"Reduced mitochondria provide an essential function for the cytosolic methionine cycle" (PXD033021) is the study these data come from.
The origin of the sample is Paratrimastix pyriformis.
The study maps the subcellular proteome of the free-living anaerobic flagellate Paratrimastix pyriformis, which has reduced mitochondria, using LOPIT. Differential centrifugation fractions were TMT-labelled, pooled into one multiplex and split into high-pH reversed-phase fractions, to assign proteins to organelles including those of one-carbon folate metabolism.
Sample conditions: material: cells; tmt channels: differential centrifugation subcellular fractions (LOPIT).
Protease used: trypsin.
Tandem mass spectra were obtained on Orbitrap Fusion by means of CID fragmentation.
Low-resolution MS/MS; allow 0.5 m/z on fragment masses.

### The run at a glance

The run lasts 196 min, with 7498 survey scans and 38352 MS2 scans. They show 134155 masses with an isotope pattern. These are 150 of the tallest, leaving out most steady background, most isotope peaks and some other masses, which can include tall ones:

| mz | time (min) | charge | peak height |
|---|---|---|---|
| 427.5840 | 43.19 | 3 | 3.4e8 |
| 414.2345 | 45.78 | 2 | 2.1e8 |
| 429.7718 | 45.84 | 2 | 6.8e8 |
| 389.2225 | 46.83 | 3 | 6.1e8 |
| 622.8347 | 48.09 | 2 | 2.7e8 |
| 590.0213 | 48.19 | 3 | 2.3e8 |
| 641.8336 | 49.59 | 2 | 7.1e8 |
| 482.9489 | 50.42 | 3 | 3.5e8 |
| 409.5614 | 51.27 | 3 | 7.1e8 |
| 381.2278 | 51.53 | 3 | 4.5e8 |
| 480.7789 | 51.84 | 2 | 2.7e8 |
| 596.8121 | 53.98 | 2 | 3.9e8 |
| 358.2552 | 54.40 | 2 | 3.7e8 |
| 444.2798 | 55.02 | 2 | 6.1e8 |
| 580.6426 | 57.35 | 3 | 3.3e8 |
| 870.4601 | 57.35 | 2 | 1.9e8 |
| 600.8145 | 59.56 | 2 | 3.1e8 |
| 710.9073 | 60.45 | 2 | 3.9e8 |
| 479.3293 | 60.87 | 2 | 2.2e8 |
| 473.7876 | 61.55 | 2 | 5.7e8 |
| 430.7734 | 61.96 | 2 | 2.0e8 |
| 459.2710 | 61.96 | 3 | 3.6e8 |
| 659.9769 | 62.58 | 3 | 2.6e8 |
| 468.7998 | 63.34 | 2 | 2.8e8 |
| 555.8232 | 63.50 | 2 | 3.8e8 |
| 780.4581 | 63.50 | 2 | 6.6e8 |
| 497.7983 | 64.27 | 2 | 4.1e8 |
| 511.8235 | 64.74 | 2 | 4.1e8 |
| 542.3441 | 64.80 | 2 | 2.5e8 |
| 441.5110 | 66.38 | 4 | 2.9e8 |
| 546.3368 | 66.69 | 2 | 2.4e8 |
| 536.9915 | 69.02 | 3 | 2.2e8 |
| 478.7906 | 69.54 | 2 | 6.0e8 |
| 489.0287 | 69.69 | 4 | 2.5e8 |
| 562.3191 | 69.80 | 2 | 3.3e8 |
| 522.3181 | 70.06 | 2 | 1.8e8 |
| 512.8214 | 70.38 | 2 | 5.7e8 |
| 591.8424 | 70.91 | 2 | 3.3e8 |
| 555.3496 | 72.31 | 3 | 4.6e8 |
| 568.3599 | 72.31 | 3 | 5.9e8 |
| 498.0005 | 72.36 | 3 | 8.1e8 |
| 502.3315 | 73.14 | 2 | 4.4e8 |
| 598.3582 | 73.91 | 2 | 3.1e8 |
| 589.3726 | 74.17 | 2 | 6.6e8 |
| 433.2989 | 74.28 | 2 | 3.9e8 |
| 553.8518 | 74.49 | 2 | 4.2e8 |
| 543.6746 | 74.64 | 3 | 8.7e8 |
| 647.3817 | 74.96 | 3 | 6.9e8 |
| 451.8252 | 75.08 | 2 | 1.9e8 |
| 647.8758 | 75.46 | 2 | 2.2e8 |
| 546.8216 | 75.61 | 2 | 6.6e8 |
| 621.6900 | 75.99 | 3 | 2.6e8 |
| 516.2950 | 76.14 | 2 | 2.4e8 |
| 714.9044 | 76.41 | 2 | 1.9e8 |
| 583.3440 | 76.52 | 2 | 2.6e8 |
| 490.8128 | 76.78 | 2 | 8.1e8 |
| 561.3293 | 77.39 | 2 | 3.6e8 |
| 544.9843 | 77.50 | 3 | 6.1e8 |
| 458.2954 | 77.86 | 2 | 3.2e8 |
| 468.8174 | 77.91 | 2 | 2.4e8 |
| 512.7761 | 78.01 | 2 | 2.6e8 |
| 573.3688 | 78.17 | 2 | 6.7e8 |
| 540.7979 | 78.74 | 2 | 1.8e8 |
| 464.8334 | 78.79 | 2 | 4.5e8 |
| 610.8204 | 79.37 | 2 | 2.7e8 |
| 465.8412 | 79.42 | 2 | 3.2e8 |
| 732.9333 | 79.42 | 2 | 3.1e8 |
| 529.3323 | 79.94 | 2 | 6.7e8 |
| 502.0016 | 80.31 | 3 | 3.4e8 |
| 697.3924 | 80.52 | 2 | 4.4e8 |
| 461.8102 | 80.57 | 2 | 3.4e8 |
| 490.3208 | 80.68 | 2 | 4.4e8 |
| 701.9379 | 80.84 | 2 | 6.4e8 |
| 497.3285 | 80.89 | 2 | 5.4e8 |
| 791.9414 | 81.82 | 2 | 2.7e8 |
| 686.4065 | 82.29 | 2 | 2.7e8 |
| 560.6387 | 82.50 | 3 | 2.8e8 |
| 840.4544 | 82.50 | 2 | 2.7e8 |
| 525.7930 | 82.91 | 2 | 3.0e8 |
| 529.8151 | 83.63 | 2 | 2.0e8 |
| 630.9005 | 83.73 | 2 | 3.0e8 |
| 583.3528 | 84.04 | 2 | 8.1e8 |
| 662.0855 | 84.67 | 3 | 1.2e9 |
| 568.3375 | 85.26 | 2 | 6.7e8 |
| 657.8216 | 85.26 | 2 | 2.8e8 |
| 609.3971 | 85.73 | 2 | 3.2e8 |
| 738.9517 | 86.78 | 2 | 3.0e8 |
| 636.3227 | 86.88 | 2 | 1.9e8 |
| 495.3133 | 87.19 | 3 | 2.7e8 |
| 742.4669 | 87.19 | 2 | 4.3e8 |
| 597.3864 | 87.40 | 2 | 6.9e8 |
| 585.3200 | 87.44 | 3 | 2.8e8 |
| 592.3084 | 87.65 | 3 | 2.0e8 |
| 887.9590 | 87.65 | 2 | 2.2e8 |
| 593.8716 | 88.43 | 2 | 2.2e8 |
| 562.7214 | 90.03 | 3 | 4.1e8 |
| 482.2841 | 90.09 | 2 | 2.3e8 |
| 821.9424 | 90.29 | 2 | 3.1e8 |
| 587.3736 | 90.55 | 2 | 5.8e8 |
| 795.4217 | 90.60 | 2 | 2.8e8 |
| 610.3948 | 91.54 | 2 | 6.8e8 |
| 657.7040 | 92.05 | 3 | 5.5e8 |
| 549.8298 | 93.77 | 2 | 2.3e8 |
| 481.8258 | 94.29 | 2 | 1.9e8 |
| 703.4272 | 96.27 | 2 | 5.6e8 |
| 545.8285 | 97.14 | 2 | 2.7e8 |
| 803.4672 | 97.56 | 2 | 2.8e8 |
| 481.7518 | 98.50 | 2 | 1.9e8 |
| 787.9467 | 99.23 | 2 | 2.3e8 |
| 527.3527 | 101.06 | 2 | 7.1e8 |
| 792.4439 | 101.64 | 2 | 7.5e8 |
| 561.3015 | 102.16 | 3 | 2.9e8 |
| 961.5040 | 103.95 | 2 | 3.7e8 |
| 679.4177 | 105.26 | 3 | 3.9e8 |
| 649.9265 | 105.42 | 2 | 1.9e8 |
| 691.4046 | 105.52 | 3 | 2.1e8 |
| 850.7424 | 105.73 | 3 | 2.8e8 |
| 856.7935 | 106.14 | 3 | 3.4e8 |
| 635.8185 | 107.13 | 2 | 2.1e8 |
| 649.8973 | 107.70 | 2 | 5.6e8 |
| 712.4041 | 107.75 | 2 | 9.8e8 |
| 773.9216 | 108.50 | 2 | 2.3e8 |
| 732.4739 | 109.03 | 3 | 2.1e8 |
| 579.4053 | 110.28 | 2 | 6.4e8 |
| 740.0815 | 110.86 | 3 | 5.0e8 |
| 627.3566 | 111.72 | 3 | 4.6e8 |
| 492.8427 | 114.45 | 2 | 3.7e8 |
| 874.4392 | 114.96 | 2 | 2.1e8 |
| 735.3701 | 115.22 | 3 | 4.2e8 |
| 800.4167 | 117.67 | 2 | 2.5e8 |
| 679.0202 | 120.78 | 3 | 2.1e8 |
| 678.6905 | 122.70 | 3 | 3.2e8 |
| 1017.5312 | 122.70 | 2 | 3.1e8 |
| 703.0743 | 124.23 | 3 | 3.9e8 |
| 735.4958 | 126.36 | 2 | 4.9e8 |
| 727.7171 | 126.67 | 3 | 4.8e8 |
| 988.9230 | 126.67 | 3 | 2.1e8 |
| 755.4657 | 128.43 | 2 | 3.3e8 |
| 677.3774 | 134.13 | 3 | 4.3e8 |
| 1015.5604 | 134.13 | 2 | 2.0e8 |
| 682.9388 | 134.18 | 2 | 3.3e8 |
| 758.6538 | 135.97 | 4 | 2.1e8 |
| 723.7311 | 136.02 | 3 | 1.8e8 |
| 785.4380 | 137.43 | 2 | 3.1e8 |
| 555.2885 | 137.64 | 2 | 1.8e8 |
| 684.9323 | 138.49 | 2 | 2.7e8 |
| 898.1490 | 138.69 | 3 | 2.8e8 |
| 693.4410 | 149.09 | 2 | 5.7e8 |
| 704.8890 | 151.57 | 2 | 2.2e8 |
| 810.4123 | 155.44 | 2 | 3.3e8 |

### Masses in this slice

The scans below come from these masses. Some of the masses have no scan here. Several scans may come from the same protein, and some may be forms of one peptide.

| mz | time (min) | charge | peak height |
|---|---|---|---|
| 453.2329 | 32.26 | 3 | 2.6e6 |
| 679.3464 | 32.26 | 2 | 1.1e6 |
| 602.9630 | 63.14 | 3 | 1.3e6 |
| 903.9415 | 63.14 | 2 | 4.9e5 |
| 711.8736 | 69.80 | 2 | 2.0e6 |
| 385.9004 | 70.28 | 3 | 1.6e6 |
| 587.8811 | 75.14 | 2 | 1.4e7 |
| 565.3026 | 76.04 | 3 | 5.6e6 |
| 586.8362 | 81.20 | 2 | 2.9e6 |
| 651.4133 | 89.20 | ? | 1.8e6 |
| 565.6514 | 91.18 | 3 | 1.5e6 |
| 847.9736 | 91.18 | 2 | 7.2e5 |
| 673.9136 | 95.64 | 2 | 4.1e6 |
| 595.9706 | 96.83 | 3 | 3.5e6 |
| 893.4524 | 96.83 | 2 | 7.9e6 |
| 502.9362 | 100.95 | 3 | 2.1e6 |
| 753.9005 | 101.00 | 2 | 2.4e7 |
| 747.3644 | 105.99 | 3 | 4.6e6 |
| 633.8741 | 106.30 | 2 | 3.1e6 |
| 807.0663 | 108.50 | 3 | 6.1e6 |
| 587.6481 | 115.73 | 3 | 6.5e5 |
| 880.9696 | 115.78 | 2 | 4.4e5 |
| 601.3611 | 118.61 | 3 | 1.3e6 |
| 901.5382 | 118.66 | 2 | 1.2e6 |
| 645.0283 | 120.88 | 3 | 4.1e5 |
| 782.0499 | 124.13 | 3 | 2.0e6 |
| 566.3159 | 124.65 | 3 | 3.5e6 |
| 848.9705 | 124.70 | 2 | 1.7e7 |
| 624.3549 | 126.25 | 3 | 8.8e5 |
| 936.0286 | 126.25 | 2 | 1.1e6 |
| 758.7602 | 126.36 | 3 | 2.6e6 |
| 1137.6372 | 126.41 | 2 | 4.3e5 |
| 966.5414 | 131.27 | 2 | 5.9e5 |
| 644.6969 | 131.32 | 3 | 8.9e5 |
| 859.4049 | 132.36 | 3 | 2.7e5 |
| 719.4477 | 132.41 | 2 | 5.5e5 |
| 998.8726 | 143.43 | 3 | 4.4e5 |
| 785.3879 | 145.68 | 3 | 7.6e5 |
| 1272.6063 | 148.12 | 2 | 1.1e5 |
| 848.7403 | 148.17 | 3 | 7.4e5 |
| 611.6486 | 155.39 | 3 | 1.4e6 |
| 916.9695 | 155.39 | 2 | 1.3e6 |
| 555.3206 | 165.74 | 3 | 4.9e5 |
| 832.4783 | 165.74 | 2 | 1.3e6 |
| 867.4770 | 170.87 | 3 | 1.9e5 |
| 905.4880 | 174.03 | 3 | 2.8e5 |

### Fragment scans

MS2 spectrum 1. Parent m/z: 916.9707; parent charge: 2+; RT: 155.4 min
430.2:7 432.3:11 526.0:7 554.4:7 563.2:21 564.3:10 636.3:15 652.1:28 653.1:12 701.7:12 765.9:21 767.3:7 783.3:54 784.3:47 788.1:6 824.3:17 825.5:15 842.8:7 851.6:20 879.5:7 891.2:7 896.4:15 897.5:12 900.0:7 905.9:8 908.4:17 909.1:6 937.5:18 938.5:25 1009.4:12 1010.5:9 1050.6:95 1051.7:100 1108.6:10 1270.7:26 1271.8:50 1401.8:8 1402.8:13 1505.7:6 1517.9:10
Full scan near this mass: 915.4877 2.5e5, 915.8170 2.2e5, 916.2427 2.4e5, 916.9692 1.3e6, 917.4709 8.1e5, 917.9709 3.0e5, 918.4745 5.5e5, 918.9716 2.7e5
Best candidate: (+229.16)-VTSGSYLIGYMDGQL
Assignment confidence: highly likely
Alternative assignments: none
Source protein: Ectonucleoside triphosphate diphosphohydrolase 3 (PAPYR_10223, A0ABQ8U6D5)
Ion assignments: b8 (1050.6), y7 (783.3), b10 (1270.7), y5 (563.2), b7 (937.5), b6 (824.3), y8 (896.4), y9 (1009.4), y4 (432.3), y5 M+1 (564.3), y9 M+1 (1010.5), b11 (1401.8), y8-NH3 (879.5), b2 (430.2)

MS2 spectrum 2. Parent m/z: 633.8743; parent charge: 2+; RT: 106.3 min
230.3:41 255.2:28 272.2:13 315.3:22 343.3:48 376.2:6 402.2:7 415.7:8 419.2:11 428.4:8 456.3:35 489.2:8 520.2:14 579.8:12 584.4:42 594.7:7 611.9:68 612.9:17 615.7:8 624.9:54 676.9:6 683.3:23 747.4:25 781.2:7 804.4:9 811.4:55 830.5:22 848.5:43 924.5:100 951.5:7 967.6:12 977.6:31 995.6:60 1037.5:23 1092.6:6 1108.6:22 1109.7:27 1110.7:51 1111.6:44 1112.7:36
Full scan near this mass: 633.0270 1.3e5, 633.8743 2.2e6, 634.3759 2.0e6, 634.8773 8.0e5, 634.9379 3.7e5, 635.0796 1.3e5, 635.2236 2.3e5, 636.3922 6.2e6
Best candidate: (+229.16)-LIQYTFPR
Assignment confidence: almost certain
Alternative assignments: none
Source protein: GMP phosphodiesterase delta subunit domain-containing protein (PAPYR_3883, A0ABQ8UPE2)
Ion assignments: y7 (924.5), b6 (995.6), y6 (811.4), precursor-H2O(2+) (624.9), b1 (343.3), b5 (848.5), b3 (584.4), b2 (456.3), b6-H2O (977.6), y2-NH3 (255.2), b4 (747.4), y5 (683.3), b5-H2O (830.5), a1 (315.3), y4 (520.2), y2 (272.2), a6 (967.6), y3 (419.2), a2 (428.4), y3-NH3 (402.2), b7 (1092.6)

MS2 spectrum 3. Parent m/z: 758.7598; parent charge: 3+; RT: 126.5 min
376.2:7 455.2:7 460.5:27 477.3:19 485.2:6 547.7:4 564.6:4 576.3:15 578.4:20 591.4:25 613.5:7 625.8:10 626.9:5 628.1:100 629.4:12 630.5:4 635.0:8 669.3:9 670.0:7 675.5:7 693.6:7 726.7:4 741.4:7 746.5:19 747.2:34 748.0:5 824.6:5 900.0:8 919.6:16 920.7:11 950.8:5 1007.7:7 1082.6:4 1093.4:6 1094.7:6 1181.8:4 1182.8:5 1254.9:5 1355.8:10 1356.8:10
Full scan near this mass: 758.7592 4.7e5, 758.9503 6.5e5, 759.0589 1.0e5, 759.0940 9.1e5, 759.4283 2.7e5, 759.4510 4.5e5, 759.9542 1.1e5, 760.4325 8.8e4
Best candidate: (+229.16)-DAVIPEIDVSSPM(+15.99)VVTK(+229.16)
Assignment confidence: almost certain
Alternative assignments: none
Source protein: Ectonucleoside triphosphate diphosphohydrolase 3 (PAPYR_10223, A0ABQ8U6D5)
Ion assignments: b4 (628.1), y6(2+) (460.5), b9(2+) (591.4), y2 (477.3), y6 (919.6), y3 (576.3), y6 M+1 (920.7), b11 M+1 (1356.8), b11 (1355.8), b10-H2O(2+) (625.8), b11-H2O(2+) (669.3), b10(2+) (635.0), y4 (675.5), y1 (376.2), y8 (1093.4), b9 (1181.8), b8 (1082.6)

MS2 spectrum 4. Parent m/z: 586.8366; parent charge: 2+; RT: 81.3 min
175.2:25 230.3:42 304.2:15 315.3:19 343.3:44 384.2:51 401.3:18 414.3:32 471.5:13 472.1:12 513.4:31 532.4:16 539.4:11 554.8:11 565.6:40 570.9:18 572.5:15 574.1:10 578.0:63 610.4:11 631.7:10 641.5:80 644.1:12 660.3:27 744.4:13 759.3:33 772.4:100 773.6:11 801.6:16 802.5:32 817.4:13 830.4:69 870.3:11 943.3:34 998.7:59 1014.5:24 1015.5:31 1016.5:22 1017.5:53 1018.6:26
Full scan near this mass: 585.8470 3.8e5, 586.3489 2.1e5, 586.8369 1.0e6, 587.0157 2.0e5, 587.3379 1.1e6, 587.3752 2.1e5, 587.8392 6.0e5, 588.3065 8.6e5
Best candidate: (+229.16)-LAVQMPER
Assignment confidence: almost certain
Alternative assignments: none
Source protein: Intraflagellar transport protein 122 homolog (PAPYR_6413, A0ABQ8UJX9)
Ion assignments: b5 (772.4), b4 (641.5), y7 (830.4), precursor-H2O(2+) (578.0), b7 (998.7), b1 (343.3), y6 (759.3), b2 (414.3), b3 (513.4), y5 (660.3), y1 (175.2), a1 (315.3), y3 (401.3), y4 (532.4), y2 (304.2), b5 M+1 (773.6)

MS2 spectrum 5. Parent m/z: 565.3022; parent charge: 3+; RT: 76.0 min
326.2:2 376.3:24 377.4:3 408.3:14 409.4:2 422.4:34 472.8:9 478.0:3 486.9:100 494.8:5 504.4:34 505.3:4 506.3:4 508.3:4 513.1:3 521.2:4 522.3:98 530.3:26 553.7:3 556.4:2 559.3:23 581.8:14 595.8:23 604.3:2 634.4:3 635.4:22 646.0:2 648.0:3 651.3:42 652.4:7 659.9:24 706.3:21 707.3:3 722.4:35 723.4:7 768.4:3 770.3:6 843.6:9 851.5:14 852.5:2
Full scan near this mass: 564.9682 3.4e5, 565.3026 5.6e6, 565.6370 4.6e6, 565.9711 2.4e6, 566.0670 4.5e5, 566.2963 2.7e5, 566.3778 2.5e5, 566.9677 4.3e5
Best candidate: (+229.16)-FEEAHEAFQK(+229.16)
Assignment confidence: almost certain
Alternative assignments: none
Source protein: Intraflagellar transport protein 122 homolog (PAPYR_6413, A0ABQ8UJX9)
Ion assignments: b6(2+) (486.9), b7(2+) (522.3), y3 (651.3), y4 (722.4), b5(2+) (422.4), y2 (504.4), y7(2+) (530.3), y1 (376.3), b8(2+) (595.8), precursor-H2O(3+) (559.3), b3 (635.4), b4 (706.3), y5 (851.5), b5 (843.6), y4 M+1 (723.4), y3 M+1 (652.4), y6(2+) (494.8), b2 (506.3), y2 M+1 (505.3), b4 M+1 (707.3), y3-NH3 (634.4), y5 M+1 (852.5)

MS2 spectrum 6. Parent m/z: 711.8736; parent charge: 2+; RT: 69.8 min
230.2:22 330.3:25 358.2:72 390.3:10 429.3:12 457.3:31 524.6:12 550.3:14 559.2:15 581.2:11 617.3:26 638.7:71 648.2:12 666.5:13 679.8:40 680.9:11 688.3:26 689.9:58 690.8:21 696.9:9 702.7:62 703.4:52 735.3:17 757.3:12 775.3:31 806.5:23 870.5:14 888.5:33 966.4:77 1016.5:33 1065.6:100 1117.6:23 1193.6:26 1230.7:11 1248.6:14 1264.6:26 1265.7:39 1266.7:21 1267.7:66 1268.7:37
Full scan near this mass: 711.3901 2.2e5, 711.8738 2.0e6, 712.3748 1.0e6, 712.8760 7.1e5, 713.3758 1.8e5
Best candidate: (+229.16)-QVC(+57.02)ASLQTMR
Assignment confidence: almost certain
Alternative assignments: none
Source protein: Intraflagellar transport protein 122 homolog (PAPYR_6413, A0ABQ8UJX9)
Ion assignments: y9 (1065.6), y8 (966.4), b1 (358.2), precursor-H2O(2+) (702.7), b7 (1016.5), b6 (888.5), b5 (775.3), b2 (457.3), b3 (617.3), b4 (688.3), a1 (330.3), y7 (806.5), b8 (1117.6), y6 (735.3), b6-H2O (870.5), b9 (1248.6), a2 (429.3), b5-H2O (757.3), b9-H2O (1230.7), y3-NH3 (390.3)

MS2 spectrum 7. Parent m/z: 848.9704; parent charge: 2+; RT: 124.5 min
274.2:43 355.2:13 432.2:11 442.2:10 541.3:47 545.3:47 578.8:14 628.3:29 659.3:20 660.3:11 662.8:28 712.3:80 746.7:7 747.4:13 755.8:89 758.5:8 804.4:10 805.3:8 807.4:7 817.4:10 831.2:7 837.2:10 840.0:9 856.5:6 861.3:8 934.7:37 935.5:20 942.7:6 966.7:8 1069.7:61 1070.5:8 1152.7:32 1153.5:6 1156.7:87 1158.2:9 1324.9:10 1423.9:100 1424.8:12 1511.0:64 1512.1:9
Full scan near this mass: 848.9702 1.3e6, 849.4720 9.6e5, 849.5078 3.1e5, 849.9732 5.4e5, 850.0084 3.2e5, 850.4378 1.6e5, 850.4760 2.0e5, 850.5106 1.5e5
Best candidate: (+229.16)-SDIPLTNVSPAVSPA
Assignment confidence: almost certain
Alternative assignments: none
Source protein: Ectonucleoside triphosphate diphosphohydrolase 3 (PAPYR_10223, A0ABQ8U6D5)
Ion assignments: b12 (1423.9), b9 (1156.7), b13 (1511.0), b8 (1069.7), y6 (541.3), b3 (545.3), y3 (274.2), y12 (1152.7), y7 (628.3), y4-H2O (355.2), b12 M+1 (1424.8), b2 (432.2), b11 (1324.9), b13 M+1 (1512.1), precursor-H2O(2+) (840.0), b8 M+1 (1070.5), y12 M+1 (1153.5), b6 (856.5)

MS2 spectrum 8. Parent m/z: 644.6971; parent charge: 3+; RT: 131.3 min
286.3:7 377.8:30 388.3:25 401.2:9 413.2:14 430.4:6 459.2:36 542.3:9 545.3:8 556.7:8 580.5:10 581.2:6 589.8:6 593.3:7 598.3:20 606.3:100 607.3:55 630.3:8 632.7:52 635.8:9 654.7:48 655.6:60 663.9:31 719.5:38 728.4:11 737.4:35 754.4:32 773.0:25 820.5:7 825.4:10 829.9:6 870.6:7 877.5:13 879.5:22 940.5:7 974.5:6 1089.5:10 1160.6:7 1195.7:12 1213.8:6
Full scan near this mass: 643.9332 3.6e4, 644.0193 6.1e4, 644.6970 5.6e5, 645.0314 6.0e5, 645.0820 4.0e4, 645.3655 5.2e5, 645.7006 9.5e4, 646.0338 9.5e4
Best candidate: (+229.16)-VGVGIVADDGTIFANVR
Assignment confidence: almost certain
Alternative assignments: none
Source protein: N(6)-L-threonylcarbamoyladenine synthase (PAPYR_706, A0ABQ8UVU7)
Ion assignments: y5 (606.3), b5 (655.6), y6 (719.5), y4 (459.2), b13(2+) (737.4), b6 (754.4), b12(2+) (663.9), b6(2+) (377.8), b14(2+) (773.0), y3 (388.3), b16(2+) (879.5), b11-H2O(2+) (598.3), b7(2+) (413.2), y8 (877.5), b13-H2O(2+) (728.4), b7 (825.4), y10-H2O (1089.5), b4 (542.3), y10-H2O(2+) (545.3), y12-H2O(2+) (630.3), b10(2+) (556.7), b16-H2O(2+) (870.6), b8 (940.5), y7 (820.5), y11-H2O (1160.6), b11 (1213.8), y11(2+) (589.8), y9-H2O (974.5), b15(2+) (829.9), y8-H2O(2+) (430.4)

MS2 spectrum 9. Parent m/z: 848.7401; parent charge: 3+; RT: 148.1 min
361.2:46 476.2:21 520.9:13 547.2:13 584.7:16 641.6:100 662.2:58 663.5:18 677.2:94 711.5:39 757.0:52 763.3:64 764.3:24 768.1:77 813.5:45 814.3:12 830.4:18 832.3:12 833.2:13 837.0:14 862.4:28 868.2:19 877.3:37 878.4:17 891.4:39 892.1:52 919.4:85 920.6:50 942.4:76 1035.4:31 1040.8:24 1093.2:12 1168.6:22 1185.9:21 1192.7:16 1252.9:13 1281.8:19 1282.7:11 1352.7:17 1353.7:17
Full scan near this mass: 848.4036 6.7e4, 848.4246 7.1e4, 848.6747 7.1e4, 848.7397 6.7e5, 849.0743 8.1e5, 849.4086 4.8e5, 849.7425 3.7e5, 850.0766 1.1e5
Best candidate: (+229.16)-QDFDAAYQIAC(+57.02)LGVTDADWR
Assignment confidence: almost certain
Alternative assignments: none
Source protein: Intraflagellar transport protein 122 homolog (PAPYR_6413, A0ABQ8UJX9)
Ion assignments: b10(2+) (677.2), y8 (919.4), b15(2+) (942.4), y6 (763.3), y5 (662.2), b11(2+) (757.0), y2 (361.2), b12(2+) (813.5), b14(2+) (891.4), b6 (877.3), b17(2+) (1035.4), y7 (862.4), y6 M+1 (764.3), b8 (1168.6), y3 (476.2), b19(2+) (1185.9), b10 (1352.7), b10 M+1 (1353.7), b6 M+1 (878.4), b8(2+) (584.7), y4 (547.2), b7(2+) (520.9)

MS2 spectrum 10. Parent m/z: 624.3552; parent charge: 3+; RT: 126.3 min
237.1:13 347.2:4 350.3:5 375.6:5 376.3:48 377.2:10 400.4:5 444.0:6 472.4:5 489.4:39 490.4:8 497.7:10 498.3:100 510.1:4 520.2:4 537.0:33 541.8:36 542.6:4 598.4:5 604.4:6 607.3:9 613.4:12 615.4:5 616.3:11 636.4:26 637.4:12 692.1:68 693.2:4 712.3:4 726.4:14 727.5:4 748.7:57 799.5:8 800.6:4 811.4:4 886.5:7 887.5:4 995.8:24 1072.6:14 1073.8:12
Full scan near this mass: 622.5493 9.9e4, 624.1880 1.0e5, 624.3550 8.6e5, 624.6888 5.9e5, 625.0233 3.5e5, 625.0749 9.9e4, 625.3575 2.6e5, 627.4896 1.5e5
Best candidate: (+229.16)-QALALC(+57.02)GEYFLK(+229.16)
Assignment confidence: almost certain
Alternative assignments: none
Source protein: Intraflagellar transport protein 122 homolog (PAPYR_6413, A0ABQ8UJX9)
Ion assignments: b10(2+) (692.1), b11(2+) (748.7), y1 (376.3), y2 (489.4), b8(2+) (537.0), y3 (636.4), b5 (726.4), b8 (1072.6), b4 (613.4), b8 M+1 (1073.8), y3 M+1 (637.4), y1 M+1 (377.2), y2 M+1 (490.4), y4 (799.5), b6 (886.5), b6(2+) (444.0), y4(2+) (400.4), b5 M+1 (727.5), y4 M+1 (800.6), b6 M+1 (887.5)

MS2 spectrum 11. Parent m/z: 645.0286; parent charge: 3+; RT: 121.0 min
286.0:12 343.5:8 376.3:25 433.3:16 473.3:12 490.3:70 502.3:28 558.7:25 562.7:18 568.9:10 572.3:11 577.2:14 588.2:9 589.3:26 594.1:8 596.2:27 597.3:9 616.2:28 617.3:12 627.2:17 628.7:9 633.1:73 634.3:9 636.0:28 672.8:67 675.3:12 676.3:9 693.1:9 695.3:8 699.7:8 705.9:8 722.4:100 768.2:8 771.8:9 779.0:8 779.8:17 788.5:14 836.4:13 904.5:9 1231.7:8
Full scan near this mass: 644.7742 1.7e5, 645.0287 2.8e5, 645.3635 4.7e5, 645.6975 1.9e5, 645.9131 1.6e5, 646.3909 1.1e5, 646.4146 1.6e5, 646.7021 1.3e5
Best candidate: (+229.16)-M(+15.99)AEPTEVLDLVNK(+229.16)
Assignment confidence: almost certain
Alternative assignments: none
Source protein: Dynein intermediate chain 2 (PAPYR_5578, A0ABQ8UHD0)
Ion assignments: b11(2+) (722.4), y2 (490.3), b10(2+) (672.8), b9(2+) (616.2), b7(2+) (502.3), y3 (589.3), b8(2+) (558.7), y1 (376.3), b12(2+) (779.8), b3 (577.2), y2-NH3 (473.3), y3-NH3 (572.3), b6 (904.5), b9 (1231.7), y12(2+) (779.0)

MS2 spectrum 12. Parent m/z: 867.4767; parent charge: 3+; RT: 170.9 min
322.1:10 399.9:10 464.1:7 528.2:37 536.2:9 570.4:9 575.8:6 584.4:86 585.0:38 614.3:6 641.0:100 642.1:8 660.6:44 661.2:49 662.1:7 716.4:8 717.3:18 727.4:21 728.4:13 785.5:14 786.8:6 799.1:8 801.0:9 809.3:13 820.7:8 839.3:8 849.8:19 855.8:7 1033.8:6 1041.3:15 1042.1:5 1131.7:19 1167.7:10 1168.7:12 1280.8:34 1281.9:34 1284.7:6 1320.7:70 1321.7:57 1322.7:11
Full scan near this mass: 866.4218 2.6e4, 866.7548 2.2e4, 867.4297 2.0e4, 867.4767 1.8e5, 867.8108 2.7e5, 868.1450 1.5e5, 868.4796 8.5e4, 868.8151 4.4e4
Best candidate: (+229.16)-IDVGLAQQIIPSDDELQTLFR
Assignment confidence: highly likely
Alternative assignments: none
Source protein: EF-hand domain-containing protein (PAPYR_7224, A0ABQ8UHX3)
Ion assignments: b10(2+) (641.0), b9(2+) (584.4), y11 (1320.7), y11 M+1 (1321.7), y11(2+) (661.2), b10 (1280.8), b10 M+1 (1281.9), b5 (727.4), y12(2+) (717.3), y2 (322.1), b6(2+) (399.9), b9 (1167.7), y4 (536.2), b4 (614.3)

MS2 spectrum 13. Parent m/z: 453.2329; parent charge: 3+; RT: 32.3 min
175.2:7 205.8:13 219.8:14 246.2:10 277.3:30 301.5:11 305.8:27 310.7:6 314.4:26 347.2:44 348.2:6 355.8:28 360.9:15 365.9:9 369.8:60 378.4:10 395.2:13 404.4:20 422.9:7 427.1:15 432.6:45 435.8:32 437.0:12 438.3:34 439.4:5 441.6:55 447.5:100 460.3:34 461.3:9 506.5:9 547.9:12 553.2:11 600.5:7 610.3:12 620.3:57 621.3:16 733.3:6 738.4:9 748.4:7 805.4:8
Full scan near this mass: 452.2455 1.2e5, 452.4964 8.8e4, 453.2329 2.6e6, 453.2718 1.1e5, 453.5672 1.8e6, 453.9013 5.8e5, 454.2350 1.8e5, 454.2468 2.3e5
Best candidate: (+229.16)-AHDGQC(+57.02)LTAR
Assignment confidence: almost certain
Alternative assignments: none
Source protein: Alpha-galactosidase (PAPYR_1006, A0ABQ8UV99)
Ion assignments: precursor-H2O(3+) (447.5), b5(2+) (369.8), y5 (620.3), y3 (347.2), b2 (438.3), y4 (460.3), b3(2+) (277.3), b4(2+) (305.8), y5 M+1 (621.3), b5-H2O(2+) (360.9), b2(2+) (219.8), b8-H2O(2+) (547.9), b4 (610.3), b3 (553.2), y2 (246.2), b5 (738.4), b7(2+) (506.5), y4 M+1 (461.3), y6-H2O(2+) (365.9), y7 (805.4), y1 (175.2), y6 (748.4), y5(2+) (310.7), b2 M+1 (439.4)

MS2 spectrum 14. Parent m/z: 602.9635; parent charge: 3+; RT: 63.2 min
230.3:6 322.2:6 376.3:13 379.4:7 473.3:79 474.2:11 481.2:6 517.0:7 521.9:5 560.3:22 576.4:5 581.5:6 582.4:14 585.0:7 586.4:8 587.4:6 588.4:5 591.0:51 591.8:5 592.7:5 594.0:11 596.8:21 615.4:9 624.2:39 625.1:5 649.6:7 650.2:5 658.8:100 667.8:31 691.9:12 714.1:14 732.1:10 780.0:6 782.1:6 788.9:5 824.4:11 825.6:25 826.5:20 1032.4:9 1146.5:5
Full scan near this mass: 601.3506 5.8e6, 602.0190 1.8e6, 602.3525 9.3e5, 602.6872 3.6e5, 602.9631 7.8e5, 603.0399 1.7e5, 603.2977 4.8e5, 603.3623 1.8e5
Best candidate: (+229.16)-YDNC(+57.02)YSNTSPK(+229.16)
Assignment confidence: almost certain
Alternative assignments: none
Source protein: Alpha-galactosidase (PAPYR_1006, A0ABQ8UV99)
Ion assignments: b9-H2O(2+) (658.8), y2 (473.3), b8(2+) (624.2), b9(2+) (667.8), y3 (560.3), y1 (376.3), y2 M+1 (474.2), b8-H2O(2+) (615.4), b6 (1032.4), y5-H2O(2+) (379.4), b6(2+) (517.0), y9(2+) (650.2), b7 (1146.5)

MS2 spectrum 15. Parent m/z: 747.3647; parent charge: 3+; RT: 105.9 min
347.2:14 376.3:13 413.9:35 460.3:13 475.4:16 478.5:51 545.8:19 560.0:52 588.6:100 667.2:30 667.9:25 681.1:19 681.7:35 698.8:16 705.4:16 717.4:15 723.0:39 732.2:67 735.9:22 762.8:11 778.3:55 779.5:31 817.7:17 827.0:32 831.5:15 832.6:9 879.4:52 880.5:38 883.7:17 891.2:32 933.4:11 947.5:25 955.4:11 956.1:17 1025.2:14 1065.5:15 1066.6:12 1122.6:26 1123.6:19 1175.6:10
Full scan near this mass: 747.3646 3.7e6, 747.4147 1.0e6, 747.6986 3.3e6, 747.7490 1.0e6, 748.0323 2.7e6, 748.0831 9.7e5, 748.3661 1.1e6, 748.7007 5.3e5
Best candidate: (+229.16)-AHC(+57.02)LDEYGWTGNFITAR
Assignment confidence: almost certain
Alternative assignments: none
Source protein: Alpha-galactosidase (PAPYR_1006, A0ABQ8UV99)
Ion assignments: b8(2+) (588.6), b10(2+) (732.2), y7 (778.3), y8 (879.4), b7(2+) (560.0), b6(2+) (478.5), b10-H2O(2+) (723.0), b9(2+) (681.7), b5(2+) (413.9), b13(2+) (891.2), y7 M+1 (779.5), y10 (1122.6), b14(2+) (947.5), y10 M+1 (1123.6), b12(2+) (817.7), y12-H2O(2+) (698.8), y9 (1065.5), y3 (347.2), y4 (460.3), y9 M+1 (1066.6), b6 (955.4), b8 (1175.6)

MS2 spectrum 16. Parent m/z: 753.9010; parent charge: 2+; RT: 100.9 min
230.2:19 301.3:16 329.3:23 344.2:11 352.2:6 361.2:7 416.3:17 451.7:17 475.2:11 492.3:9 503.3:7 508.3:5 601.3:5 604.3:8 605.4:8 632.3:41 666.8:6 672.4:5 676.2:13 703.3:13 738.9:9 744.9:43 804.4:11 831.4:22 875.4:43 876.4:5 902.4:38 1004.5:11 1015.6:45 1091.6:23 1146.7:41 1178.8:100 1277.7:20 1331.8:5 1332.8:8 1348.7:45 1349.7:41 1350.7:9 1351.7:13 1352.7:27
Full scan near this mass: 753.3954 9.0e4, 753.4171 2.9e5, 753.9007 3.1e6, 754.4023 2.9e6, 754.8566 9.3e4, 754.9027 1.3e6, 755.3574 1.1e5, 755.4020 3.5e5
Best candidate: (+229.16)-VSSEAQALMWR
Assignment confidence: almost certain
Alternative assignments: none
Source protein: DJ-1/PfpI domain-containing protein (PAPYR_1665, A0ABQ8UU51)
Ion assignments: y10 (1178.8), b8 (1015.6), precursor-H2O(2+) (744.9), y7 (875.4), b4 (632.3), b9 (1146.7), b7 (902.4), y9 (1091.6), b1 (329.3), b6 (831.4), b2 (416.3), a1 (301.3), b5 (703.3), y2-NH3 (344.2), y8 (1004.5), y3-NH3 or a3 (475.2), y6 (804.4), y3 (492.3), y4 (605.4), b10 (1332.8), a4 (604.3), b3 (503.3), y2 (361.2), y7 M+1 (876.4)

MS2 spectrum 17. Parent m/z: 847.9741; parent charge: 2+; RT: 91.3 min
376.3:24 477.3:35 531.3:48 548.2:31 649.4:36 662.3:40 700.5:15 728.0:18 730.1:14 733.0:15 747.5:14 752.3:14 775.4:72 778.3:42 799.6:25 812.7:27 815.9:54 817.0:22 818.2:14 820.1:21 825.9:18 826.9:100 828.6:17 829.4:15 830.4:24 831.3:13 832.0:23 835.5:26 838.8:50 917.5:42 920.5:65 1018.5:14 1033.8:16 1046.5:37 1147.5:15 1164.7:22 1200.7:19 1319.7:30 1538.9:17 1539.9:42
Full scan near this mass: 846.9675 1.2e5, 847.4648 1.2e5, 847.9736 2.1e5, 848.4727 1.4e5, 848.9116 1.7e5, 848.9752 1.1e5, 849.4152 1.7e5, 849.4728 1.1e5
Best candidate: (+229.16)-ATEMLAAETATK(+229.16)
Assignment confidence: almost certain
Alternative assignments: none
Source protein: N(6)-L-threonylcarbamoyladenine synthase (PAPYR_706, A0ABQ8UVU7)
Ion assignments: b5 (775.4), y7 (920.5), precursor-H2O(2+) (838.8), b3 (531.3), b7 (917.5), y5 (778.3), b4 (662.3), b8 (1046.5), y4 (649.4), y2 (477.3), y3 (548.2), b11 (1319.7), y1 (376.3), y9 (1164.7), b6-H2O (828.6), b9 (1147.5), a5 (747.5)

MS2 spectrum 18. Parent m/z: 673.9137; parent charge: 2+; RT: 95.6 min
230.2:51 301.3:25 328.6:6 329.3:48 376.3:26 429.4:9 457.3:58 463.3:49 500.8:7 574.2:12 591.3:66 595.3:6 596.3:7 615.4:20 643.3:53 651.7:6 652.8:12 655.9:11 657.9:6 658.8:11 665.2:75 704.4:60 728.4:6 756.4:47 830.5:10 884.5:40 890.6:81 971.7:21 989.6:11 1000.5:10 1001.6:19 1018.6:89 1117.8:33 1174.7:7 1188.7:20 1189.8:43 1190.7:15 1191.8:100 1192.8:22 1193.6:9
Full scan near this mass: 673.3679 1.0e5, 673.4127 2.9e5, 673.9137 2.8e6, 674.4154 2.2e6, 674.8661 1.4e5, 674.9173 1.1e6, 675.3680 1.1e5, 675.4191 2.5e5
Best candidate: (+229.16)-VQWLQSK(+229.16)
Assignment confidence: almost certain
Alternative assignments: none
Source protein: Dynein intermediate chain 2 (PAPYR_5578, A0ABQ8UHD0)
Ion assignments: y6 (1018.6), y5 (890.6), precursor-H2O(2+) (665.2), y3 (591.3), y4 (704.4), b2 (457.3), b3 (643.3), y2 (463.3), b1 (329.3), b4 (756.4), b5 (884.5), y1 (376.3), a1 (301.3), b6 (971.7), a3 (615.4), y6-NH3 (1001.6), y6-H2O (1000.5), a2 (429.4), y6-H2O(2+) (500.8), a4 (728.4)

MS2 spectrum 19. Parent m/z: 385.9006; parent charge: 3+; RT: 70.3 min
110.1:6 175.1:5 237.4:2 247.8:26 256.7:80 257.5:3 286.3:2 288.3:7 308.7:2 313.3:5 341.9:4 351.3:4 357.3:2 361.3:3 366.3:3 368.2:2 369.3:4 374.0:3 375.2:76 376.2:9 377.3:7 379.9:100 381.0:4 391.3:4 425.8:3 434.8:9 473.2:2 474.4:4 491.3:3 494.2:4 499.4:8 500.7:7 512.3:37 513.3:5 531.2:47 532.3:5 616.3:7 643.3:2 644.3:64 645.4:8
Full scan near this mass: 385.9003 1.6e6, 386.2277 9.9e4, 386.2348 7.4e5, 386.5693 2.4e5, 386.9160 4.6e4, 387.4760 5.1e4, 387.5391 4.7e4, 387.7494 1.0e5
Best candidate: (+229.16)-MLGIHSLR
Assignment confidence: almost certain
Alternative assignments: none
Source protein: Intraflagellar transport protein 122 homolog (PAPYR_6413, A0ABQ8UJX9)
Ion assignments: precursor-H2O(3+) (379.9), y4(2+) (256.7), y3 (375.2), b4 (644.3), b3 (531.2), y4 (512.3), y4-H2O(2+) (247.8), y3 M+1 (376.2), b6(2+) (434.8), b4 M+1 (645.4), y2 (288.3), imm H (110.1), y1 (175.1), b3 M+1 (532.3), y5(2+) (313.3), y4-H2O (494.2), y6(2+) (341.9), b2 (474.4), b5(2+) (391.3), b7(2+) (491.3), b1 (361.3)

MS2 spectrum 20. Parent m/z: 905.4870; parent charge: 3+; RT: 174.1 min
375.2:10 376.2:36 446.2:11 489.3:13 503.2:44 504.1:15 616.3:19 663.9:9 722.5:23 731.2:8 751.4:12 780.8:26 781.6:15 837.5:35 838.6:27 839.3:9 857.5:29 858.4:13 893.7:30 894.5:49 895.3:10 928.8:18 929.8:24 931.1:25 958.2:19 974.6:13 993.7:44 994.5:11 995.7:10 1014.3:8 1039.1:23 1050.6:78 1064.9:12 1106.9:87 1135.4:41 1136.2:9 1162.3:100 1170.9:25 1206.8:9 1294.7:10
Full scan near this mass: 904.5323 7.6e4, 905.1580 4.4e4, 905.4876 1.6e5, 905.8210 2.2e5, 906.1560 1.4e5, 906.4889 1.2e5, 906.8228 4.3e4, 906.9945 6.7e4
Best candidate: not identified

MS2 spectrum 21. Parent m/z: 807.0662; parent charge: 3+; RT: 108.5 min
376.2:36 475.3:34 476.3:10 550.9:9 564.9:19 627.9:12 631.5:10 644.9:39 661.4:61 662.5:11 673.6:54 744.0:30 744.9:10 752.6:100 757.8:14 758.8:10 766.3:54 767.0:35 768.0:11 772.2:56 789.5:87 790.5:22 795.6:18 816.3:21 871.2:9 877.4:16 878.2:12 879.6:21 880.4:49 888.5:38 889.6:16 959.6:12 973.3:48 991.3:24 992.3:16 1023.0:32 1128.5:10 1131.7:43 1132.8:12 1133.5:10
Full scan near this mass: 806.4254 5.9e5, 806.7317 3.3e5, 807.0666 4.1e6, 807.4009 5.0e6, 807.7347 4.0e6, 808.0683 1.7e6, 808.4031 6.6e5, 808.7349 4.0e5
Best candidate: (+229.16)-TC(+57.02)WAENHC(+57.02)GWVQWVK(+229.16)
Assignment confidence: almost certain
Alternative assignments: none
Source protein: Ectonucleoside triphosphate diphosphohydrolase 3 (PAPYR_10223, A0ABQ8U6D5)
Ion assignments: y4 (789.5), y3 (661.4), y10(2+) (772.2), b9(2+) (673.6), b10(2+) (766.3), b12(2+) (880.4), b13(2+) (973.3), y7 (1131.7), b8(2+) (644.9), y5 (888.5), y1 (376.2), y2 (475.3), b6 (991.3), y4 M+1 (790.5), b11(2+) (816.3), b7(2+) (564.9), b5 (877.4), b6 M+1 (992.3), y5 M+1 (889.6), b10-NH3(2+) or b10-H2O(2+) (757.8), y7 M+1 (1132.8), b5 M+1 (878.2), y3 M+1 (662.5), b7 (1128.5), y2 M+1 (476.3)

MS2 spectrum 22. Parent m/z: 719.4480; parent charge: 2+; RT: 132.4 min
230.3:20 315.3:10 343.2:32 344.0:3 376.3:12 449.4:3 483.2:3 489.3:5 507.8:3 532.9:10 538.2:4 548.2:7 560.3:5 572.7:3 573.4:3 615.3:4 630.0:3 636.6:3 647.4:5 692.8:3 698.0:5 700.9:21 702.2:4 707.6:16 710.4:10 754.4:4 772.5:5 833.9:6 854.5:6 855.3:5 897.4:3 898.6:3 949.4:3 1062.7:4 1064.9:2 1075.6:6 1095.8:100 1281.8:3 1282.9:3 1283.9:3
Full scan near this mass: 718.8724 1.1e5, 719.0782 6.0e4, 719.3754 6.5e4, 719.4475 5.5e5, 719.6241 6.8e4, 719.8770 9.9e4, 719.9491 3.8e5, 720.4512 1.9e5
Best candidate: (+229.16)-IPGSFFALK(+229.16)
Assignment confidence: highly likely
Alternative assignments: none
Source protein: Serine threonine protein kinase (PAPYR_6891, A0ABQ8ULJ4)
Ion assignments: y8 (1095.8), b1 (343.2), y4 (707.6), y1 (376.3), a1 (315.3), precursor-H2O(2+) (710.4), y8(2+) (548.2), y5 (854.5), y3 (560.3), y2 (489.3), b8 (1062.7), b7 (949.4)

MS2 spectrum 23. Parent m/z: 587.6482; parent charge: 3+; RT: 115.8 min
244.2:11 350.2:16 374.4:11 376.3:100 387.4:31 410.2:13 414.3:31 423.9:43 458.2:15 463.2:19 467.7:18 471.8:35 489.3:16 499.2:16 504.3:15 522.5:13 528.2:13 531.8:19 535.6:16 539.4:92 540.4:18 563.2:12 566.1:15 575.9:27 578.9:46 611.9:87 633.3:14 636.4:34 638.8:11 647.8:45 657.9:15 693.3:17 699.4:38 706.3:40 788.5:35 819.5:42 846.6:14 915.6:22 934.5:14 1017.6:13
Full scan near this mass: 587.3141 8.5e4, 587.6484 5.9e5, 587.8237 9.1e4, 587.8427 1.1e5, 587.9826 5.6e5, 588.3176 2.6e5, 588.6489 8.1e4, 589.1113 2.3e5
Best candidate: (+229.16)-FSEILDQC(+57.02)YK(+229.16)
Assignment confidence: almost certain
Alternative assignments: none
Source protein: Vps52 (PAPYR_7985, A0ABQ8UE80)
Ion assignments: y1 (376.3), y2 (539.4), b8(2+) (611.9), b5 (819.5), b4 (706.3), y3 (699.4), y5(2+) (471.8), y4(2+) (414.3), y7-H2O(2+) (575.9), b7(2+) (531.8), y2 M+1 (540.4), b6(2+) (467.7), b9(2+) or y9(2+) (693.3), y3(2+) (350.2), b6 (934.5), y6(2+) (528.2), b5(2+) (410.2)

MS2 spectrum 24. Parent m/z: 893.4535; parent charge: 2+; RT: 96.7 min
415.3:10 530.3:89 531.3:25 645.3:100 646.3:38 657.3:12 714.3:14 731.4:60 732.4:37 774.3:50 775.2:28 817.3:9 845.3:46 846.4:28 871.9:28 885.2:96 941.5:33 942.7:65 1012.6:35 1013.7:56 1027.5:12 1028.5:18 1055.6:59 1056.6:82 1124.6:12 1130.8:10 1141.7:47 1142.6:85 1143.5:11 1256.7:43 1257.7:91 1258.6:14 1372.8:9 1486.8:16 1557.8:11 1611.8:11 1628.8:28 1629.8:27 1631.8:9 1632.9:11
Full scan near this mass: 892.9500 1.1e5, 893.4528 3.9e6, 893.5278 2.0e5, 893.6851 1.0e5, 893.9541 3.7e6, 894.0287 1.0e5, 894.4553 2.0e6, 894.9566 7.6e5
Best candidate: (+229.16)-ANDDEAPIPWTATR
Assignment confidence: almost certain
Alternative assignments: none
Source protein: Ectonucleoside triphosphate diphosphohydrolase 3 (PAPYR_10223, A0ABQ8U6D5)
Ion assignments: b4 (645.3), b3 (530.3), y6 (731.4), b8 (1055.6), b5 (774.3), y10 (1141.7), b6 (845.3), y11 (1256.7), b4 M+1 (646.3), y6 M+1 (732.4), y9 (1012.6), y8 (941.5), b5 M+1 (775.2), b6 M+1 (846.4), b3 M+1 (531.3), y6-NH3 (714.3), a8 (1027.5), y10-NH3 or a9 (1124.6), b13 (1611.8), b2 (415.3), a6 (817.3)

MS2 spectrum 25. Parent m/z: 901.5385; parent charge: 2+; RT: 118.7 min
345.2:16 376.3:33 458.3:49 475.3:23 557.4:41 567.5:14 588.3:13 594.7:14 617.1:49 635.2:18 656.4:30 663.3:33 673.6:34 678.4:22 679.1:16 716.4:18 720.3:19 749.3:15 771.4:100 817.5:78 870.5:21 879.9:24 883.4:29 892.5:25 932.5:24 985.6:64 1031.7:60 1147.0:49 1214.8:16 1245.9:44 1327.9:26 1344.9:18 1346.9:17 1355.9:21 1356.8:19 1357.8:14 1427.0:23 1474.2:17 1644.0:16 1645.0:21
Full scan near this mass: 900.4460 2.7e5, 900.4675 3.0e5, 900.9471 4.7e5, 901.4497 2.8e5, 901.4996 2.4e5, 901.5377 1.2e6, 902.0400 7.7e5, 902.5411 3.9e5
Best candidate: (+229.16)-VEVVDVDTGALVK(+229.16)
Assignment confidence: almost certain
Alternative assignments: none
Source protein: Uncharacterized protein (PAPYR_1508, A0ABQ8URS9)
Ion assignments: b5 (771.4), y6 (817.5), b7 (985.6), y8 (1031.7), b2 (458.3), y10 (1245.9), b3 (557.4), y1 (376.3), b4 (656.4), b11 or y11-NH3 (1327.9), precursor-H2O(2+) (892.5), y7 (932.5), y2 (475.3), b6 (870.5), y11 (1344.9), y5 (716.4), b10 (1214.8), y3 (588.3)

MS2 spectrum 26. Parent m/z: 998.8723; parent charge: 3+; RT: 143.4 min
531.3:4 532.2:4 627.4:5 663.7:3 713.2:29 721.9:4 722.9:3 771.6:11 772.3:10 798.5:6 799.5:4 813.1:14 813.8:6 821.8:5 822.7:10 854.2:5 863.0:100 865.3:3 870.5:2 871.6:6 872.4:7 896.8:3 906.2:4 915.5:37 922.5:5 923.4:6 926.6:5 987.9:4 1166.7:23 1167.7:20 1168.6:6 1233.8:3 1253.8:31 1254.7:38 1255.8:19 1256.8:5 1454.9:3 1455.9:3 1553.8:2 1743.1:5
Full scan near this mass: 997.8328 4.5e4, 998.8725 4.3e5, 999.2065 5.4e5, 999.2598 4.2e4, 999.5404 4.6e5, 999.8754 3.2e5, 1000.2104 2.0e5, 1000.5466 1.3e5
Best candidate: (+229.16)-LSTPAVQDTNSVVTVSPFPSIYTSVR
Assignment confidence: highly likely
Alternative assignments: none
Source protein: Uncharacterized protein (PAPYR_1508, A0ABQ8URS9)
Ion assignments: b15-H2O(2+) (863.0), y11 (1253.8), y10 (1166.7), y10 M+1 (1167.7), b14-H2O(2+) (813.1), b13(2+) (771.6), b15(2+) (871.6), b6 (798.5), y8 (922.5), b7 (926.6), y11(2+) (627.4), b16-H2O(2+) (906.2), b3 (531.3), b6 M+1 (799.5)

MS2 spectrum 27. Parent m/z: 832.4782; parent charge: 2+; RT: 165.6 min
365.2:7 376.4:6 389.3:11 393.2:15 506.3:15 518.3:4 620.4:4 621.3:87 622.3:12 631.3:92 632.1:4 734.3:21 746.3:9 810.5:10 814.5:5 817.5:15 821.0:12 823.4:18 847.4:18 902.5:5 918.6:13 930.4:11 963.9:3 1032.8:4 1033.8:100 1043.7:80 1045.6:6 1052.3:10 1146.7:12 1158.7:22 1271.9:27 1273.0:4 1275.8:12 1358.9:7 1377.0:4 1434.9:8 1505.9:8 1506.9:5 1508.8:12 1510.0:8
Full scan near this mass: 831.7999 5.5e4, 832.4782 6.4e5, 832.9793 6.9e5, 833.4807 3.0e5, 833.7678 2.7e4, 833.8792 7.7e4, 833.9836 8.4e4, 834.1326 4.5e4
Best candidate: (+229.16)-YLDLLADIETLR
Assignment confidence: almost certain
Alternative assignments: none
Source protein: Intraflagellar transport protein 122 homolog (PAPYR_6413, A0ABQ8UJX9)
Ion assignments: b7 (1033.8), y5 (631.3), b3 (621.3), y9 (1043.7), y11 (1271.9), y10 (1158.7), b4 (734.3), b5 (847.4), precursor-H2O(2+) (823.4), b1 (393.2), b2 (506.3), y7 (817.5), b6 (918.6), b9 (1275.8), b8 (1146.7), b3 M+1 (622.3), y3 (389.3), y8 (930.4), y6 (746.3), a1 (365.2), b10-H2O (1358.9), y11 M+1 (1273.0), y4 (518.3)

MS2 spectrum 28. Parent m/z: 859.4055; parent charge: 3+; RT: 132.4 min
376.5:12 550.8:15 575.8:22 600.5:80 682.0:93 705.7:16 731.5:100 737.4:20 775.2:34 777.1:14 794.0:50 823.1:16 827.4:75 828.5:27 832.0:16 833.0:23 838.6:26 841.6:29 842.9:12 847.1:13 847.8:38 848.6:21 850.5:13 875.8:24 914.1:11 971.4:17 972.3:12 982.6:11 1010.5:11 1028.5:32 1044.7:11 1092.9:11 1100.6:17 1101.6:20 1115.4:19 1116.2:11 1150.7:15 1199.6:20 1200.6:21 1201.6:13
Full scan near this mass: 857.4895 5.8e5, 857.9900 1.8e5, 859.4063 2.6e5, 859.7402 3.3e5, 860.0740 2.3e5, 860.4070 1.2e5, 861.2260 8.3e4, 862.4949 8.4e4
Best candidate: (+229.16)-VNTDYFMVYVSGGSPSSYAM(+15.99)R
Assignment confidence: highly likely
Alternative assignments: none
Source protein: DJ-1/PfpI domain-containing protein (PAPYR_1665, A0ABQ8UU51)
Ion assignments: b10(2+) (731.5), b9(2+) (682.0), b8(2+) (600.5), y7 (827.4), b11(2+) (775.2), y10 (1028.5), y7 M+1 (828.5), b14(2+) (875.8), b8 (1199.6), y11 or y20-H2O(2+) (1115.4), y9 (971.4), b7 (1100.6), b13(2+) (832.0), b13-H2O(2+) (823.1), b7(2+) (550.8), y9 M+1 (972.3)

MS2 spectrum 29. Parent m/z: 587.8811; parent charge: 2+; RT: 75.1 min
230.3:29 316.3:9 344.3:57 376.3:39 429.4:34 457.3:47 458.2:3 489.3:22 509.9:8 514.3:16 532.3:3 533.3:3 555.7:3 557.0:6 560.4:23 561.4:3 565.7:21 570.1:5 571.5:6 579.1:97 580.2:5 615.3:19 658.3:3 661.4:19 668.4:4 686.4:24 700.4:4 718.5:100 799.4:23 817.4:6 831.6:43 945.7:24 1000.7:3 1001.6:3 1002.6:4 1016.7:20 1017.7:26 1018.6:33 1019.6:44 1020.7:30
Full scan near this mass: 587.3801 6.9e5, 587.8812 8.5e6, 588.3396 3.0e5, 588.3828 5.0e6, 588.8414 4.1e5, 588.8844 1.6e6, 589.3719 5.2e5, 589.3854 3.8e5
Best candidate: (+229.16)-NIGTALK(+229.16)
Assignment confidence: almost certain
Alternative assignments: none
Source protein: GMP phosphodiesterase delta subunit domain-containing protein (PAPYR_3883, A0ABQ8UPE2)
Ion assignments: y5 (718.5), precursor-H2O(2+) (579.1), b1 (344.3), b2 (457.3), y6 (831.6), y1 (376.3), a2 (429.4), b5 (686.4), b6 (799.4), y3 (560.4), y2 (489.3), y4 (661.4), b4 (615.3), b3 (514.3), a1 (316.3), b5-H2O (668.4), y5-H2O (700.4), b2 M+1 (458.2), a5 (658.3), y3 M+1 (561.4)

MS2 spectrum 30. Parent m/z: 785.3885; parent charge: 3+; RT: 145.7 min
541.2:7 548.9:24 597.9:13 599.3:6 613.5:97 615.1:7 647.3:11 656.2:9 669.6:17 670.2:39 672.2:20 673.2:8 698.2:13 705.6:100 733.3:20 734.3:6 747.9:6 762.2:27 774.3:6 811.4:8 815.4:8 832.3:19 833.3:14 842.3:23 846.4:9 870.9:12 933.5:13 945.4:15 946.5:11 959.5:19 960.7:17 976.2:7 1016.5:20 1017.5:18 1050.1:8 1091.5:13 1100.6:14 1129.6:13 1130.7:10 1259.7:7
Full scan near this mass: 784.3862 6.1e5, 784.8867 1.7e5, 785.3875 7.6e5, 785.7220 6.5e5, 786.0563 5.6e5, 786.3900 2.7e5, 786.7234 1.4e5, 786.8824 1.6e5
Best candidate: no reliable match

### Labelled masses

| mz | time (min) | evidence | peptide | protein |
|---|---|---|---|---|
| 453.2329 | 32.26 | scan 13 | (+229.16)-AHDGQC(+57.02)LTAR | Alpha-galactosidase (A0ABQ8UV99) |
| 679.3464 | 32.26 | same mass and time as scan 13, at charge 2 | (+229.16)-AHDGQC(+57.02)LTAR | Alpha-galactosidase (A0ABQ8UV99) |
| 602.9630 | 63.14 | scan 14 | (+229.16)-YDNC(+57.02)YSNTSPK(+229.16) | Alpha-galactosidase (A0ABQ8UV99) |
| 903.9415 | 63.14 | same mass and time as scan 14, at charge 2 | (+229.16)-YDNC(+57.02)YSNTSPK(+229.16) | Alpha-galactosidase (A0ABQ8UV99) |
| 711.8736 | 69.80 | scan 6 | (+229.16)-QVC(+57.02)ASLQTMR | Intraflagellar transport protein 122 homolog (A0ABQ8UJX9) |
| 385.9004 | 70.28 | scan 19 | (+229.16)-MLGIHSLR | Intraflagellar transport protein 122 homolog (A0ABQ8UJX9) |
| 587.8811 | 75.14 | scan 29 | (+229.16)-NIGTALK(+229.16) | GMP phosphodiesterase delta subunit domain-containing protein (A0ABQ8UPE2) |
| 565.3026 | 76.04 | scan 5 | (+229.16)-FEEAHEAFQK(+229.16) | Intraflagellar transport protein 122 homolog (A0ABQ8UJX9) |
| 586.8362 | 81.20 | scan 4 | (+229.16)-LAVQMPER | Intraflagellar transport protein 122 homolog (A0ABQ8UJX9) |
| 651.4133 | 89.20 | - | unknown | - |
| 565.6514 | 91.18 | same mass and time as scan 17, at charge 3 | (+229.16)-ATEMLAAETATK(+229.16) | N(6)-L-threonylcarbamoyladenine synthase (A0ABQ8UVU7) |
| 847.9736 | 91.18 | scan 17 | (+229.16)-ATEMLAAETATK(+229.16) | N(6)-L-threonylcarbamoyladenine synthase (A0ABQ8UVU7) |
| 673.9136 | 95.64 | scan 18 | (+229.16)-VQWLQSK(+229.16) | Dynein intermediate chain 2 (A0ABQ8UHD0) |
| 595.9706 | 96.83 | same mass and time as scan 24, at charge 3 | (+229.16)-ANDDEAPIPWTATR | Ectonucleoside triphosphate diphosphohydrolase 3 (A0ABQ8U6D5) |
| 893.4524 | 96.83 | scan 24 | (+229.16)-ANDDEAPIPWTATR | Ectonucleoside triphosphate diphosphohydrolase 3 (A0ABQ8U6D5) |
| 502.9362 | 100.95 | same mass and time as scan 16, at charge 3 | (+229.16)-VSSEAQALMWR | DJ-1/PfpI domain-containing protein (A0ABQ8UU51) |
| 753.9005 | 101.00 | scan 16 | (+229.16)-VSSEAQALMWR | DJ-1/PfpI domain-containing protein (A0ABQ8UU51) |
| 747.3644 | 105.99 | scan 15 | (+229.16)-AHC(+57.02)LDEYGWTGNFITAR | Alpha-galactosidase (A0ABQ8UV99) |
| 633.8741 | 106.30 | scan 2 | (+229.16)-LIQYTFPR | GMP phosphodiesterase delta subunit domain-containing protein (A0ABQ8UPE2) |
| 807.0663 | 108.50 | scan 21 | (+229.16)-TC(+57.02)WAENHC(+57.02)GWVQWVK(+229.16) | Ectonucleoside triphosphate diphosphohydrolase 3 (A0ABQ8U6D5) |
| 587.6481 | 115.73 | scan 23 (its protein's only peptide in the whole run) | (+229.16)-FSEILDQC(+57.02)YK(+229.16) | Vps52 (A0ABQ8UE80) (rests on one peptide) |
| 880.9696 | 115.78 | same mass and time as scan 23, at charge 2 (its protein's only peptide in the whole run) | (+229.16)-FSEILDQC(+57.02)YK(+229.16) | Vps52 (A0ABQ8UE80) (rests on one peptide) |
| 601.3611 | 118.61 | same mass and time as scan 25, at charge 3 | (+229.16)-VEVVDVDTGALVK(+229.16) | Uncharacterized protein (A0ABQ8URS9) |
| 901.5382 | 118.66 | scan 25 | (+229.16)-VEVVDVDTGALVK(+229.16) | Uncharacterized protein (A0ABQ8URS9) |
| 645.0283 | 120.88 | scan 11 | (+229.16)-M(+15.99)AEPTEVLDLVNK(+229.16) | Dynein intermediate chain 2 (A0ABQ8UHD0) |
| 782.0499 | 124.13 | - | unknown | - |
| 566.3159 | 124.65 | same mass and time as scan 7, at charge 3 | (+229.16)-SDIPLTNVSPAVSPA | Ectonucleoside triphosphate diphosphohydrolase 3 (A0ABQ8U6D5) |
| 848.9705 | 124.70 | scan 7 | (+229.16)-SDIPLTNVSPAVSPA | Ectonucleoside triphosphate diphosphohydrolase 3 (A0ABQ8U6D5) |
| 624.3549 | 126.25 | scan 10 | (+229.16)-QALALC(+57.02)GEYFLK(+229.16) | Intraflagellar transport protein 122 homolog (A0ABQ8UJX9) |
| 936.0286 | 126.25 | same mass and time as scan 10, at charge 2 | (+229.16)-QALALC(+57.02)GEYFLK(+229.16) | Intraflagellar transport protein 122 homolog (A0ABQ8UJX9) |
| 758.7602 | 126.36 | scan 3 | (+229.16)-DAVIPEIDVSSPM(+15.99)VVTK(+229.16) | Ectonucleoside triphosphate diphosphohydrolase 3 (A0ABQ8U6D5) |
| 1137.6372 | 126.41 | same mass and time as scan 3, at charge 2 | (+229.16)-DAVIPEIDVSSPM(+15.99)VVTK(+229.16) | Ectonucleoside triphosphate diphosphohydrolase 3 (A0ABQ8U6D5) |
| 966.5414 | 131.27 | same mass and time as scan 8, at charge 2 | (+229.16)-VGVGIVADDGTIFANVR | N(6)-L-threonylcarbamoyladenine synthase (A0ABQ8UVU7) |
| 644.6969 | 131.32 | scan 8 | (+229.16)-VGVGIVADDGTIFANVR | N(6)-L-threonylcarbamoyladenine synthase (A0ABQ8UVU7) |
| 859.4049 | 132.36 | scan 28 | (+229.16)-VNTDYFMVYVSGGSPSSYAM(+15.99)R | DJ-1/PfpI domain-containing protein (A0ABQ8UU51) |
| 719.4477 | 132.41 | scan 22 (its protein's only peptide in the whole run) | (+229.16)-IPGSFFALK(+229.16) | Serine threonine protein kinase (A0ABQ8ULJ4) (rests on one peptide) |
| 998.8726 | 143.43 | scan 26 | (+229.16)-LSTPAVQDTNSVVTVSPFPSIYTSVR | Uncharacterized protein (A0ABQ8URS9) |
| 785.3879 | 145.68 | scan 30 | unknown | - |
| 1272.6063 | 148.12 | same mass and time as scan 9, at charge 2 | (+229.16)-QDFDAAYQIAC(+57.02)LGVTDADWR | Intraflagellar transport protein 122 homolog (A0ABQ8UJX9) |
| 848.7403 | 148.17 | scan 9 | (+229.16)-QDFDAAYQIAC(+57.02)LGVTDADWR | Intraflagellar transport protein 122 homolog (A0ABQ8UJX9) |
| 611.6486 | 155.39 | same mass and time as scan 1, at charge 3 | (+229.16)-VTSGSYLIGYMDGQL | Ectonucleoside triphosphate diphosphohydrolase 3 (A0ABQ8U6D5) |
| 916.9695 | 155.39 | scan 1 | (+229.16)-VTSGSYLIGYMDGQL | Ectonucleoside triphosphate diphosphohydrolase 3 (A0ABQ8U6D5) |
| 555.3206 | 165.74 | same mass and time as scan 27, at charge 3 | (+229.16)-YLDLLADIETLR | Intraflagellar transport protein 122 homolog (A0ABQ8UJX9) |
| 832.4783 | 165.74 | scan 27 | (+229.16)-YLDLLADIETLR | Intraflagellar transport protein 122 homolog (A0ABQ8UJX9) |
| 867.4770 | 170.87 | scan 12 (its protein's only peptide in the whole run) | (+229.16)-IDVGLAQQIIPSDDELQTLFR | EF-hand domain-containing protein (A0ABQ8UHX3) (rests on one peptide) |
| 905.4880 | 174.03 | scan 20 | unknown | - |

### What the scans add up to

- Scans 1, 3, 7, 21 and 24: 5 peptides of Ectonucleoside triphosphate diphosphohydrolase 3 (PAPYR_10223, A0ABQ8U6D5). These scans cover residues 45-61, 453-467, 507-520, 628-642 and 702-716 of its 716 residues.
- Scans 2 and 29: 2 peptides of GMP phosphodiesterase delta subunit domain-containing protein (PAPYR_3883, A0ABQ8UPE2). These scans cover residues 102-109 and 116-122 of its 211 residues.
- Scans 4, 5, 6, 9, 10, 19 and 27: 7 peptides of Intraflagellar transport protein 122 homolog (PAPYR_6413, A0ABQ8UJX9). These scans cover residues 444-451, 748-775, 794-805, 927-938, 1018-1027 and 1182-1191 of its 1495 residues.
- Scans 8 and 17: 2 peptides of N(6)-L-threonylcarbamoyladenine synthase (PAPYR_706, A0ABQ8UVU7). These scans cover residues 35-51 and 237-248 of its 365 residues.
- Scans 11 and 18: 2 peptides of Dynein intermediate chain 2 (PAPYR_5578, A0ABQ8UHD0). These scans cover residues 261-267 and 289-301 of its 552 residues.
- Scans 13, 14 and 15: 3 peptides of Alpha-galactosidase (PAPYR_1006, A0ABQ8UV99). These scans cover residues 142-152, 394-410 and 431-440 of its 495 residues.
- Scans 16 and 28: 2 peptides of DJ-1/PfpI domain-containing protein (PAPYR_1665, A0ABQ8UU51). These scans cover residues 110-141 of its 553 residues.
- Scans 25 and 26: 2 peptides of Uncharacterized protein (PAPYR_1508, A0ABQ8URS9). These scans cover residues 111-136 and 230-242 of its 703 residues.